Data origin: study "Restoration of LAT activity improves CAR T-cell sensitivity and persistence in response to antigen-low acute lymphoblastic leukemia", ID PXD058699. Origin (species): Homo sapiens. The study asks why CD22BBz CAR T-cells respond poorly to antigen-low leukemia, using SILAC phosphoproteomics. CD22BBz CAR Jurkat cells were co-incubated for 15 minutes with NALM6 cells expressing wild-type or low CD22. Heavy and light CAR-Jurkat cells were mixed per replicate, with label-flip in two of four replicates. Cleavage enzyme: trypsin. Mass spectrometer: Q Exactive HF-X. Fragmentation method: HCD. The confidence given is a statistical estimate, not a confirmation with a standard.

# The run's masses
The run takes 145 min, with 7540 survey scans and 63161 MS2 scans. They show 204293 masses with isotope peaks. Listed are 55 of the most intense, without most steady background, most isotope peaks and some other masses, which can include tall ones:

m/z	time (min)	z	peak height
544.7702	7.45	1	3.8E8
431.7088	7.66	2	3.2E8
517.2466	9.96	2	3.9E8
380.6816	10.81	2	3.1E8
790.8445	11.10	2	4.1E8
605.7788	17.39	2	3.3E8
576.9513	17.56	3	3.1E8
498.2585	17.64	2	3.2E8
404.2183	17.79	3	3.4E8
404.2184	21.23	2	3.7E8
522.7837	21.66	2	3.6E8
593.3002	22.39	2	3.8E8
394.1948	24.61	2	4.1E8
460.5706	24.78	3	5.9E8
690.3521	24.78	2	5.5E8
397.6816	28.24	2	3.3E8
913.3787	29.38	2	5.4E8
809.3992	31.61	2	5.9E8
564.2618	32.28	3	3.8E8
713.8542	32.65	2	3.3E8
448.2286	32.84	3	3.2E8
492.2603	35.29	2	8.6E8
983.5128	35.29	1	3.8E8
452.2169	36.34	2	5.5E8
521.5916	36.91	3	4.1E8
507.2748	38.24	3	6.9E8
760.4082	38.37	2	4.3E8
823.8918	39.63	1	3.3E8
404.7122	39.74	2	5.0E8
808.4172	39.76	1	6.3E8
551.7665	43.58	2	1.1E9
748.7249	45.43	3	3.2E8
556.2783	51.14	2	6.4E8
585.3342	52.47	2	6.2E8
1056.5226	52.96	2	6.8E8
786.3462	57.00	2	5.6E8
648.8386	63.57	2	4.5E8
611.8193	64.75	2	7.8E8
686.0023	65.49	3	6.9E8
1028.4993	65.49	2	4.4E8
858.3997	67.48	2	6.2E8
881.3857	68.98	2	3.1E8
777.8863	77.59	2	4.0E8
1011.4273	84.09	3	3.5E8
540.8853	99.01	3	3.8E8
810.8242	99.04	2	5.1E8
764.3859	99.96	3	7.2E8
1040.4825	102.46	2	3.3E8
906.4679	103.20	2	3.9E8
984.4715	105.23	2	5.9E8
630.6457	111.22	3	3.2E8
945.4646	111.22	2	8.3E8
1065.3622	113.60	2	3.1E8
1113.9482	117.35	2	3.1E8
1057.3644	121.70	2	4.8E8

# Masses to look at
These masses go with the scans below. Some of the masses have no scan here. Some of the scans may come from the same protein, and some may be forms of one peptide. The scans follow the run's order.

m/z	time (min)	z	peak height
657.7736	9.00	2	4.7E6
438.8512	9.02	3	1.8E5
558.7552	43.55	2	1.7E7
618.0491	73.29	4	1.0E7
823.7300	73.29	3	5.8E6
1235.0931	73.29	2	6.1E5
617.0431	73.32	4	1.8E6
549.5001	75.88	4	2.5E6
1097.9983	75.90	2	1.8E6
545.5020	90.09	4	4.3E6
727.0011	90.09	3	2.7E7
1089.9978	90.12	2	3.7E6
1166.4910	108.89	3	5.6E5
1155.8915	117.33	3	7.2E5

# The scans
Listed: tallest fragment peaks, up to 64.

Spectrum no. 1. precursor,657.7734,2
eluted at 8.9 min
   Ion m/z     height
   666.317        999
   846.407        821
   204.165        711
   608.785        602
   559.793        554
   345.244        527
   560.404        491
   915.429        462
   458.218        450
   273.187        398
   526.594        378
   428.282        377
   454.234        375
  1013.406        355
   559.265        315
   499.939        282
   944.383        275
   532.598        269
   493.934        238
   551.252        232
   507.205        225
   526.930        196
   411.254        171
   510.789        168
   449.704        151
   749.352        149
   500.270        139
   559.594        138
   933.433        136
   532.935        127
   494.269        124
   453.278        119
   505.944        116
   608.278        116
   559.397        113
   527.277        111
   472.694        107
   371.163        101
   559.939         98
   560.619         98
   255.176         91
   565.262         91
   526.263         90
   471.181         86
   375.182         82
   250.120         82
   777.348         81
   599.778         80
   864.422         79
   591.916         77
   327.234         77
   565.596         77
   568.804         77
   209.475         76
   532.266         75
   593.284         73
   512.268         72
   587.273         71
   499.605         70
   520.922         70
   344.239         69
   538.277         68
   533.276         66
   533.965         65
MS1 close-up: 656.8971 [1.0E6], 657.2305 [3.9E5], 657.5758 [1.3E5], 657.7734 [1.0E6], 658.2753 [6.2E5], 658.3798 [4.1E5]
Peptide call: AK[Label:2H(4)]S[Phospho]PT[Phospho]PDGSER[Label:13C(6)]
Match confidence: high, 99%
Other candidates: -
From: YTH domain-containing protein 1 (YTHDC1, Q96MU7)
Explained peaks: 454.234 = y4+, 666.317 = y6+, 944.383 = y8+, 472.694 = y8++, 204.165 = b2+, 371.163 = b3+, 749.352 = y7-H3PO4+, 375.182 = y7-H3PO4++, 846.407 = y8-H3PO4+, 1013.406 = y9-H3PO4+, 507.205 = y9-H3PO4++, 273.187 = b3-H3PO4+, 551.252 = b5-H3PO4+, 608.785 = p-H3PO4++

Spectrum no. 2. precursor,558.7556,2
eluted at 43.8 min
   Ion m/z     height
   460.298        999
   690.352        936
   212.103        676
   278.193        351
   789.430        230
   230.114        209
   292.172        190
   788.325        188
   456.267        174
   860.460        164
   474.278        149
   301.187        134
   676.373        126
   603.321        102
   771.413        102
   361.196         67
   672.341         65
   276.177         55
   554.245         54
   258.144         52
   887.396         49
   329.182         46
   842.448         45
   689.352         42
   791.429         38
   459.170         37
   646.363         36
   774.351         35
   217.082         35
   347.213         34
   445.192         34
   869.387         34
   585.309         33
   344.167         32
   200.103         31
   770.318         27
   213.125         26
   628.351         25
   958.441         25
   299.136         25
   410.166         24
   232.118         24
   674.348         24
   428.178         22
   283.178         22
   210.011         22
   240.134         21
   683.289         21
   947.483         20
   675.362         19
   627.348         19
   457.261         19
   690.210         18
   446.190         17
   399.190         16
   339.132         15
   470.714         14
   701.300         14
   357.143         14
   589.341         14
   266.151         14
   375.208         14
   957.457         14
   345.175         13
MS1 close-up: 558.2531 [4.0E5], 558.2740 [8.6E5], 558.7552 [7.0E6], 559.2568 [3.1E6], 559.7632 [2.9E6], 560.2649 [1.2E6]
Peptide call: unassigned

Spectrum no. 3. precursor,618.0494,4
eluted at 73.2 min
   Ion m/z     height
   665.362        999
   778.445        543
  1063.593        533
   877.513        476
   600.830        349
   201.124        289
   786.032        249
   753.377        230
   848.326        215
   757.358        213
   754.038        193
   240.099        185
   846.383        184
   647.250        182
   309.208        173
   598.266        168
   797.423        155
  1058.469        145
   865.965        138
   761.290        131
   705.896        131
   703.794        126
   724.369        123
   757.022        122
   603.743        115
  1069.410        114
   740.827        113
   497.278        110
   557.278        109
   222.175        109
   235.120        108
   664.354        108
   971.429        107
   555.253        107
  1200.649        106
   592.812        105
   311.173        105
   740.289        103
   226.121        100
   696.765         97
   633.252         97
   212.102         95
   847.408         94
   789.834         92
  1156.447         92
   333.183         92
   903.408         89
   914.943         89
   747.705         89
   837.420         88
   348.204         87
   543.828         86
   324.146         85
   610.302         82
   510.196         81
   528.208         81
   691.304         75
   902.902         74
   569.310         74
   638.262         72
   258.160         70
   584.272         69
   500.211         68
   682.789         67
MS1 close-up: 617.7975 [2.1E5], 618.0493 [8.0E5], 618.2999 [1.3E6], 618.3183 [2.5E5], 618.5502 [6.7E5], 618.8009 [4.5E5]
Peptide call: LSSESHHGGS[Phospho]PIHWVLPAGMSAK[Label:2H(4)]
Match confidence: high, 98%
Other candidates: -
From: YTH domain-containing protein 1 (YTHDC1, Q96MU7)
Explained peaks: 222.175 = y2+, 309.208 = y3+, 497.278 = y5+, 665.362 = y7+, 333.183 = y7++, 778.445 = y8+, 877.513 = y9+, 1063.593 = y10+, 1200.649 = y11+, 600.830 = y11++, 705.896 = y13++, 914.943 = y17++, 610.302 = y17+++, 757.022 = y21+++, 786.032 = y22+++, 201.124 = b2+, 1156.447 = b11+, 703.794 = b13++, 846.383 = b15++, 902.902 = b16++, 797.423 = y16-H3PO4++, 837.420 = y16-H2O++, 865.965 = y17-H3PO4++, 1058.469 = b11-H3PO4+, 226.121 = internal PAG, 324.146 = internal HW, 348.204 = internal PIH, 757.358 = y21+++ 13C, 903.408 = b16++ 13C

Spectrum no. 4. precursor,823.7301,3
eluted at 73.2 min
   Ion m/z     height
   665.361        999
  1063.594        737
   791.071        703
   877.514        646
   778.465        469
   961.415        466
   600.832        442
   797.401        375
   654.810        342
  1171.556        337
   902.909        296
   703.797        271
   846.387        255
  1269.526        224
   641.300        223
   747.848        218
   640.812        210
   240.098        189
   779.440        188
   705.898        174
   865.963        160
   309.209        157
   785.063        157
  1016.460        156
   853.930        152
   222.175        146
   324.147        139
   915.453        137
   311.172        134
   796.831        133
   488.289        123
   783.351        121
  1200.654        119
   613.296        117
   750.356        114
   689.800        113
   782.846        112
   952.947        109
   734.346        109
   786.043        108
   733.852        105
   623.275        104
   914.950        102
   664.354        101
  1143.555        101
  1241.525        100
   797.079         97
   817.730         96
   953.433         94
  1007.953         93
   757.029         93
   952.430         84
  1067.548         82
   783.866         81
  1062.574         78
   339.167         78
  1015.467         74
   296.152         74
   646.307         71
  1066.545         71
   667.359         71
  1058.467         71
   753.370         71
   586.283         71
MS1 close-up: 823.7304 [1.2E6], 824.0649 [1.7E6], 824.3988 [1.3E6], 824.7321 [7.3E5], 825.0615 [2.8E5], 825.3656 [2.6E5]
Same neutral mass as scan 3, in a different charge state and at about the same time. The peaks in common include that scan's y7+, y9+, y10+, y11+, y11++, y13++, y17++ and y21+++.
Peptide call: LSSESHHGGS[Phospho]PIHWVLPAGMSAK[Label:2H(4)]
Match confidence: high, 98%
Other candidates: -
From: YTH domain-containing protein 1 (YTHDC1, Q96MU7)
Explained peaks: 222.175 = y2+, 309.209 = y3+, 665.361 = y7+, 877.514 = y9+, 1063.594 = y10+, 1200.654 = y11+, 600.832 = y11++, 705.898 = y13++, 914.950 = y17++, 757.029 = y21+++, 1269.526 = b12+, 703.797 = b13++, 796.831 = b14++, 902.909 = b16++, 1015.467 = b19++, 865.963 = y17-H3PO4++, 623.275 = b6-H2O+, 961.415 = b10-H3PO4+, 1058.467 = b11-H3PO4+, 1171.556 = b12-H3PO4+, 586.283 = b12-H3PO4++, 654.810 = b13-H3PO4++, 747.848 = b14-H3PO4++, 853.930 = b16-H3PO4++, 791.071 = p-H3PO4+++, 817.730 = p-H2O+++, 296.152 = internal HW-CO, 324.147 = internal HW, 915.453 = y17++ 13C

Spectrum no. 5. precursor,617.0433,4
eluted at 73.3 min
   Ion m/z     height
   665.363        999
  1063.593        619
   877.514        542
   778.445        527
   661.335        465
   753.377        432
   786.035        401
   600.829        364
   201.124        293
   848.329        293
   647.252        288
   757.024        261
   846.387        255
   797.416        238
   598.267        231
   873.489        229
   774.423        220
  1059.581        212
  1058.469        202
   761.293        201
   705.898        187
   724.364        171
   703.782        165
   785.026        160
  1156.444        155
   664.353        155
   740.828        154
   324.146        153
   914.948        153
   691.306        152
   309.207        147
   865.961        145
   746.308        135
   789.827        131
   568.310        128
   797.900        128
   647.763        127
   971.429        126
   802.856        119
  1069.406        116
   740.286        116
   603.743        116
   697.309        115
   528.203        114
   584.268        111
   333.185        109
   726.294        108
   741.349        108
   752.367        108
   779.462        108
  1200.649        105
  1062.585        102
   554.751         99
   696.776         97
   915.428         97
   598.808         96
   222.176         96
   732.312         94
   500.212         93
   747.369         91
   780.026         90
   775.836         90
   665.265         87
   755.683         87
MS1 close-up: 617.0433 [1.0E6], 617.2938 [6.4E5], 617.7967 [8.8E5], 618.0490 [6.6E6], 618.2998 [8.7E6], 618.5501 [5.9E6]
Against scan 4, the neutral mass is about 4.02 Da lighter. Shifted by that mass, divided by the ion's charge: that scan's y7+ to 661.335, y9+ to 873.489, y21+++ to 755.683.
Peptide call: LSSESHHGGS[Phospho]PIHWVLPAGMSAK
Match confidence: low, 60%
Other candidates: LSSES[Phospho]HHGGSPIHWVLPAGMSAK - very low, 15%; LSS[Phospho]ESHHGGSPIHWVLPAGMSAK - very low, 10%
Localization is not certain.
From: YTH domain-containing protein 1 (YTHDC1, Q96MU7)
Explained peaks (first sequence): 661.335 = y7+, 774.423 = y8+, 873.489 = y9+, 755.683 = y21+++, 201.124 = b2+, 1156.444 = b11+, 1058.469 = b11-H3PO4+

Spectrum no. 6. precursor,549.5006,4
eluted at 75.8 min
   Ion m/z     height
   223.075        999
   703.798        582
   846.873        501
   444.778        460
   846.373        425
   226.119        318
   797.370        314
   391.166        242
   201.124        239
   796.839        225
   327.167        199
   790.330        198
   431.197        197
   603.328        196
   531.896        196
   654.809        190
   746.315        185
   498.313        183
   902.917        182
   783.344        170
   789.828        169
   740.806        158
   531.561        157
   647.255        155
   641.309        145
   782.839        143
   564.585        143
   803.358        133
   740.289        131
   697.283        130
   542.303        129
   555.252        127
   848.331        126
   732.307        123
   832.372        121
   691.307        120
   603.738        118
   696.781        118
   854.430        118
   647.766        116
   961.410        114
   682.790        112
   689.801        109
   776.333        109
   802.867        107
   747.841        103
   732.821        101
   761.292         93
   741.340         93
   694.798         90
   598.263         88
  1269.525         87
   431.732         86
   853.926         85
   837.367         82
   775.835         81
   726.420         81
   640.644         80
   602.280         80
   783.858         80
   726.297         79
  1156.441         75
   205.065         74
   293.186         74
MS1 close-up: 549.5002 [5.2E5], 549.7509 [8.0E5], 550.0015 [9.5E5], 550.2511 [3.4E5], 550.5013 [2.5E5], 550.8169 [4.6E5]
Peptide call: LSSES[Phospho]HHGGSPIHWVLPAGM[Oxidation]
Match confidence: low, 40%
Other candidates: LSS[Phospho]ESHHGGSPIHWVLPAGM[Oxidation] - very low, 35%; LSSESHHGGS[Phospho]PIHWVLPAGM[Oxidation] - very low, 10%; LS[Phospho]SESHHGGSPIHWVLPAGM[Oxidation] - very low, 5%
Localization is not certain.
From: YTH domain-containing protein 1 (YTHDC1, Q96MU7)
Explained peaks (first sequence): 223.075 = y2+, 391.166 = y4+, 201.124 = b2+, 1156.441 = b11+, 1269.525 = b12+, 703.798 = b13++, 796.839 = b14++, 531.561 = b14+++, 846.373 = b15++, 564.585 = b15+++, 902.917 = b16++, 602.280 = b16+++, 205.065 = y2-H2O+, 327.167 = y4-CH4SO+, 961.410 = b10-H3PO4+, 654.809 = b13-H3PO4++, 694.798 = b13-H2O++, 747.841 = b14-H3PO4++, 837.367 = b15-H2O++, 853.926 = b16-H3PO4++, 226.119 = internal PAG, 531.896 = b14+++ 13C, 846.873 = b15++ 13C, 854.430 = b16-H3PO4++ 13C

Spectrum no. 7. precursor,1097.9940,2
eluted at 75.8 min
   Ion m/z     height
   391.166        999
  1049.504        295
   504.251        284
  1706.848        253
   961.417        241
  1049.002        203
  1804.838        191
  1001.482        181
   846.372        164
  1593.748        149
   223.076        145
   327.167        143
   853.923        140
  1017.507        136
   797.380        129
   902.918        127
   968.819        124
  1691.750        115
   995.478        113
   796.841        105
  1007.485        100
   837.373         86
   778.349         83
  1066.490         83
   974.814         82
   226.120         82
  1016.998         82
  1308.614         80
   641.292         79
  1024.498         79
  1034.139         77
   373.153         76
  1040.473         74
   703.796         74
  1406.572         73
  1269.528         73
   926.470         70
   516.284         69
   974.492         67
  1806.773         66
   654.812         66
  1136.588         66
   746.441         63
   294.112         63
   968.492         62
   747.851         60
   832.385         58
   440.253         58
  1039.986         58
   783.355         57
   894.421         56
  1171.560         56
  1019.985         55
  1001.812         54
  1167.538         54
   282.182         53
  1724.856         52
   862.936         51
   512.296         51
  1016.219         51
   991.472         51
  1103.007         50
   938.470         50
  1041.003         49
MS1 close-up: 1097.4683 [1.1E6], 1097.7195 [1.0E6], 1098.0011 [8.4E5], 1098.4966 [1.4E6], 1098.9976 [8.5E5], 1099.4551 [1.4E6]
Peptide call: LSSEHSHGGS[Phospho]PIHWVLPAGM[Oxidation]
Match confidence: very low, 30%
Other candidates: LSSESHHGGS[Phospho]PIHWVLPAGM[Oxidation] - very low, 25%; LSSES[Phospho]HHGGSPIHWVLPAGM[Oxidation] - very low, 10%; LSS[Phospho]ESHHGGSPIHWVLPAGM[Oxidation] - very low, 5%
Explained peaks (first sequence): 223.076 = y2+, 294.112 = y3+, 391.166 = y4+, 504.251 = y5+, 926.470 = y8+, 1136.588 = y10+, 641.292 = b6+, 778.349 = b7+, 1269.528 = b12+, 1406.572 = b13+, 703.796 = b13++, 796.841 = b14++, 1691.750 = b15+, 846.372 = b15++, 1804.838 = b16+, 902.918 = b16++, 327.167 = y4-CH4SO+, 373.153 = y4-H2O+, 440.253 = y5-CH4SO+, 961.417 = b10-H3PO4+, 1171.560 = b12-H3PO4+, 1308.614 = b13-H3PO4+, 654.812 = b13-H3PO4++, 747.851 = b14-H3PO4++, 1593.748 = b15-H3PO4+, 797.380 = b15-H3PO4++, 837.373 = b15-H2O++, 1706.848 = b16-H3PO4+, 853.923 = b16-H3PO4++, 1049.002 = p-H3PO4++, 226.120 = internal PAG, 282.182 = internal LPA, 746.441 = internal PIHWVL, 1049.504 = p-H3PO4++ 13C

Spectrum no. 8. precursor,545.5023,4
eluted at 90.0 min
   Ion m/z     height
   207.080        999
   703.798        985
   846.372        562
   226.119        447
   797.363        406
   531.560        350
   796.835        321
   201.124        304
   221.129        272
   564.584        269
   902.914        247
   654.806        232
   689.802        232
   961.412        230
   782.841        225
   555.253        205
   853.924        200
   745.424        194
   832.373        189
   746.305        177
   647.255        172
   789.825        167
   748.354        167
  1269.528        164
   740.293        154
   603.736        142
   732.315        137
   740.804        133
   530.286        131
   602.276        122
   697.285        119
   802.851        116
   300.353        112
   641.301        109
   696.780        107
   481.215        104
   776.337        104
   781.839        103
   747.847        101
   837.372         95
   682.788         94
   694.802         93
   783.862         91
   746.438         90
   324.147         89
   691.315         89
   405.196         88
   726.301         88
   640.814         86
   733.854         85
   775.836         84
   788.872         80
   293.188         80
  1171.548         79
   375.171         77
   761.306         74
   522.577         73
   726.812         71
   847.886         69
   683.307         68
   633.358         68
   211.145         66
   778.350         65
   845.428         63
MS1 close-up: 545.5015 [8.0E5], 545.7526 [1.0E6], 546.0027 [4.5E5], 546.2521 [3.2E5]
Against scan 4, this peptide measures about 290.19 Da lighter. Shared peaks include that scan's b12+, b13++, b14++ and b16++. Shifted by that mass: that scan's y7+ to 375.171 (y4+ here).
Peptide call: LSSESHHGGS[Phospho]PIHWVLPAGM
Match confidence: fairly high, 90%
Other candidates: -
From: YTH domain-containing protein 1 (YTHDC1, Q96MU7)
Explained peaks: 207.080 = y2+, 375.171 = y4+, 201.124 = b2+, 778.350 = b7+, 1269.528 = b12+, 703.798 = b13++, 796.835 = b14++, 531.560 = b14+++, 846.372 = b15++, 564.584 = b15+++, 902.914 = b16++, 602.276 = b16+++, 961.412 = b10-H3PO4+, 481.215 = b10-H3PO4++, 1171.548 = b12-H3PO4+, 654.806 = b13-H3PO4++, 747.847 = b14-H3PO4++, 837.372 = b15-H2O++, 853.924 = b16-H3PO4++, 211.145 = internal PI, 226.119 = internal PAG, 324.147 = internal HW, 746.438 = internal PIHWVL, 748.354 = b14-H3PO4++ 13C

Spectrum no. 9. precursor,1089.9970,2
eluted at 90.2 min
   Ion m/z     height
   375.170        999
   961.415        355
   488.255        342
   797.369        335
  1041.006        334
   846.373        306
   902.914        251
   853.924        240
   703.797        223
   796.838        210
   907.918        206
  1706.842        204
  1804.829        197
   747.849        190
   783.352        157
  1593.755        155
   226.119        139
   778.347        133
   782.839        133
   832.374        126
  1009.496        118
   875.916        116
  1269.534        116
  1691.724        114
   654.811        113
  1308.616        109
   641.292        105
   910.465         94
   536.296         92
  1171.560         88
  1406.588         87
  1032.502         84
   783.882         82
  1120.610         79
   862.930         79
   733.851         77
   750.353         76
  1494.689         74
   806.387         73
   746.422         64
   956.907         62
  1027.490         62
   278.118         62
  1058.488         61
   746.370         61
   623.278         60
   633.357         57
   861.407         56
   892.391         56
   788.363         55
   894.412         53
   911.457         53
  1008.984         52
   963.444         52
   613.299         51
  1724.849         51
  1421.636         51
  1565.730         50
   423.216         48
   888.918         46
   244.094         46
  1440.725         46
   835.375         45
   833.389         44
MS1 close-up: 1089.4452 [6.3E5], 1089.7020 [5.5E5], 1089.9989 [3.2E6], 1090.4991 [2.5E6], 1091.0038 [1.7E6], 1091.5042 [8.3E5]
Same neutral mass as scan 8, at another charge and at about the same time. The peaks in common include that scan's b7+, b12+, b13++, b14++, b15++, b16++ and y4+.
Peptide call: LSSESHHGGS[Phospho]PIHWVLPAGM
Match confidence: high, 99%
Other candidates: -
From: YTH domain-containing protein 1 (YTHDC1, Q96MU7)
Explained peaks: 278.118 = y3+, 375.170 = y4+, 488.255 = y5+, 910.465 = y8+, 1120.610 = y10+, 641.292 = b6+, 778.347 = b7+, 835.375 = b8+, 892.391 = b9+, 1269.534 = b12+, 1406.588 = b13+, 703.797 = b13++, 796.838 = b14++, 1691.724 = b15+, 846.373 = b15++, 1804.829 = b16+, 902.914 = b16++, 1440.725 = y14-H3PO4+, 623.278 = b6-H2O+, 961.415 = b10-H3PO4+, 1171.560 = b12-H3PO4+, 1308.616 = b13-H3PO4+, 654.811 = b13-H3PO4++, 1494.689 = b14-H3PO4+, 747.849 = b14-H3PO4++, 1593.755 = b15-H3PO4+, 1706.842 = b16-H3PO4+, 853.924 = b16-H3PO4++, 613.299 = a6+, 750.353 = a7+, 1041.006 = p-H3PO4++, 226.119 = internal PAG, 423.216 = internal HWV, 536.296 = internal IHWV

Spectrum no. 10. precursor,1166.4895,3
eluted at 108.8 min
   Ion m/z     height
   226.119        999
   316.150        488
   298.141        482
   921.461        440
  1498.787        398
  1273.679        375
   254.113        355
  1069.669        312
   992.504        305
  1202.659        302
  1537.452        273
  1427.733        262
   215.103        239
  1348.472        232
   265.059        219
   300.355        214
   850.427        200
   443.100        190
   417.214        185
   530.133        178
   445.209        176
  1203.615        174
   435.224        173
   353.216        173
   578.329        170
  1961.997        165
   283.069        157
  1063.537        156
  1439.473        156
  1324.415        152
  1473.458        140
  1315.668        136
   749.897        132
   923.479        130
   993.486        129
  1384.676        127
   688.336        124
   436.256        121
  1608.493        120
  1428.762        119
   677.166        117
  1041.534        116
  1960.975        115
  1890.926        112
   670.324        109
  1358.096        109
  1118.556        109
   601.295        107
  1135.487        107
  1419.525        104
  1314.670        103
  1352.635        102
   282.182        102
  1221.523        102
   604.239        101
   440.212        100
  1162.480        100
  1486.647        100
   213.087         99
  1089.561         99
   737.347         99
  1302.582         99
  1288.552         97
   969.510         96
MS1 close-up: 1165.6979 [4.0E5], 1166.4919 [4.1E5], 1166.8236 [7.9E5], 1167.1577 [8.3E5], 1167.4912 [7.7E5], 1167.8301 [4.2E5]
Peptide call: VDTFPQPLAAPQC[Carbamidomethyl]HTLLAPEM[Oxidation]EDNEM[Oxidation]SC[Carbamidomethyl]S[Phospho]P
Match confidence: fairly high, 90%
Other candidates: -
From: tRNA (cytidine(32)/guanosine(34)-2'-O)-methyltransferase (FTSJ1, Q9UET6)
Explained peaks: 283.069 = y2+, 443.100 = y3+, 530.133 = y4+, 677.166 = y5+, 1537.452 = y12+, 1608.493 = y13+, 215.103 = b2+, 316.150 = b3+, 688.336 = b6+, 969.510 = b9+, 1960.975 = b18+, 265.059 = y2-H2O+, 1439.473 = y12-H3PO4+, 1473.458 = y12-CH4SO+, 298.141 = b3-H2O+, 445.209 = b4-H2O+, 670.324 = b6-H2O+, 282.182 = internal PLA, 353.216 = internal PLAA, 436.256 = internal PQPL, 578.329 = internal PQPLAA

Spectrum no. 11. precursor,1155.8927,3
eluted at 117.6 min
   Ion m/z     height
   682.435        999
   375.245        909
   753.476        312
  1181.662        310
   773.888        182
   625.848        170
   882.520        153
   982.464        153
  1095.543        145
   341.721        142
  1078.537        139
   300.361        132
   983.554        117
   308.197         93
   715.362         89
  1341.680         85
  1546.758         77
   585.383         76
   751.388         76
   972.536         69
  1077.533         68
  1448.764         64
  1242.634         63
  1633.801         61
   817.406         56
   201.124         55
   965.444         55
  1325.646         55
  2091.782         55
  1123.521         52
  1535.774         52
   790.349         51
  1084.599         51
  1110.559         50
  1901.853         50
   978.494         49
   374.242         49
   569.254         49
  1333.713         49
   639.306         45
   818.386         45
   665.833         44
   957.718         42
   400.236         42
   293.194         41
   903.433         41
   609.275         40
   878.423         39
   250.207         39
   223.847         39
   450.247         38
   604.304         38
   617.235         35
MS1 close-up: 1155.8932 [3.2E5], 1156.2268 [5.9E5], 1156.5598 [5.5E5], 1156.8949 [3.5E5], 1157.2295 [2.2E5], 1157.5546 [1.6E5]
Peptide call: LSYGAFTNQIFVSTSTDSPTS[Phospho]PTTEAPPLPPR[Label:13C(6)]
Match confidence: fairly high, 95%
Other candidates: -
From: Arf-GAP with SH3 domain, ANK repeat and PH domain-containing protein 1 (ASAP1, Q9ULH1)
Explained peaks: 375.245 = y3+, 585.383 = y5+, 293.194 = y5++, 682.435 = y6+, 341.721 = y6++, 753.476 = y7+, 882.520 = y8+, 983.554 = y9+, 1084.599 = y10+, 1181.662 = y11+, 1546.758 = y14+, 773.888 = y14++, 1633.801 = y15+, 817.406 = y15++, 201.124 = b2+, 639.306 = b6+, 982.464 = b9+, 1095.543 = b10+, 1242.634 = b11+, 1341.680 = b12+, 625.848 = y12-H3PO4++, 665.833 = y12-H2O++, 1448.764 = y14-H3PO4+, 965.444 = b9-NH3+, 1077.533 = b10-H2O+, 1078.537 = b10-NH3+, 308.197 = internal PPL

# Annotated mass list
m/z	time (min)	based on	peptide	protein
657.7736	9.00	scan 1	AK[Label:2H(4)]S[Phospho]PT[Phospho]PDGSER[Label:13C(6)]	YTHDC1
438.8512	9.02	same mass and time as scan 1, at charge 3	AK[Label:2H(4)]S[Phospho]PT[Phospho]PDGSER[Label:13C(6)]	YTHDC1
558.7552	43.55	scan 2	unknown	-
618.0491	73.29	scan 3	LSSESHHGGS[Phospho]PIHWVLPAGMSAK[Label:2H(4)]	YTHDC1
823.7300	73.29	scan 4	LSSESHHGGS[Phospho]PIHWVLPAGMSAK[Label:2H(4)]	YTHDC1
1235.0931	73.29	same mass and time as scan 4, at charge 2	LSSESHHGGS[Phospho]PIHWVLPAGMSAK[Label:2H(4)]	YTHDC1
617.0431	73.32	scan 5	LSSESHHGGS[Phospho]PIHWVLPAGMSAK (site uncertain)	YTHDC1
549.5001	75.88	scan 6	LSSES[Phospho]HHGGSPIHWVLPAGM[Oxidation] (site uncertain)	YTHDC1
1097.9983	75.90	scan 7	LSSEHSHGGS[Phospho]PIHWVLPAGM[Oxidation] (only a guess)	-
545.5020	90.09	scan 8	LSSESHHGGS[Phospho]PIHWVLPAGM	YTHDC1
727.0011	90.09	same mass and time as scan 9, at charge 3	LSSESHHGGS[Phospho]PIHWVLPAGM	YTHDC1
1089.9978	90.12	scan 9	LSSESHHGGS[Phospho]PIHWVLPAGM	YTHDC1
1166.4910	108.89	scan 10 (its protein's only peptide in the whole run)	VDTFPQPLAAPQC[Carbamidomethyl]HTLLAPEM[Oxidation]EDNEM[Oxidation]SC[Carbamidomethyl]S[Phospho]P	FTSJ1 (rests on one peptide)
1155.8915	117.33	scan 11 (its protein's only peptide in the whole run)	LSYGAFTNQIFVSTSTDSPTS[Phospho]PTTEAPPLPPR[Label:13C(6)]	ASAP1 (rests on one peptide)

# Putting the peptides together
- Scans 1, 3, 4, 5, 6, 8 and 9: 3 peptides of YTH domain-containing protein 1 (YTHDC1, Q96MU7). These scans cover residues 144-154 and 415-437 of its 727 residues.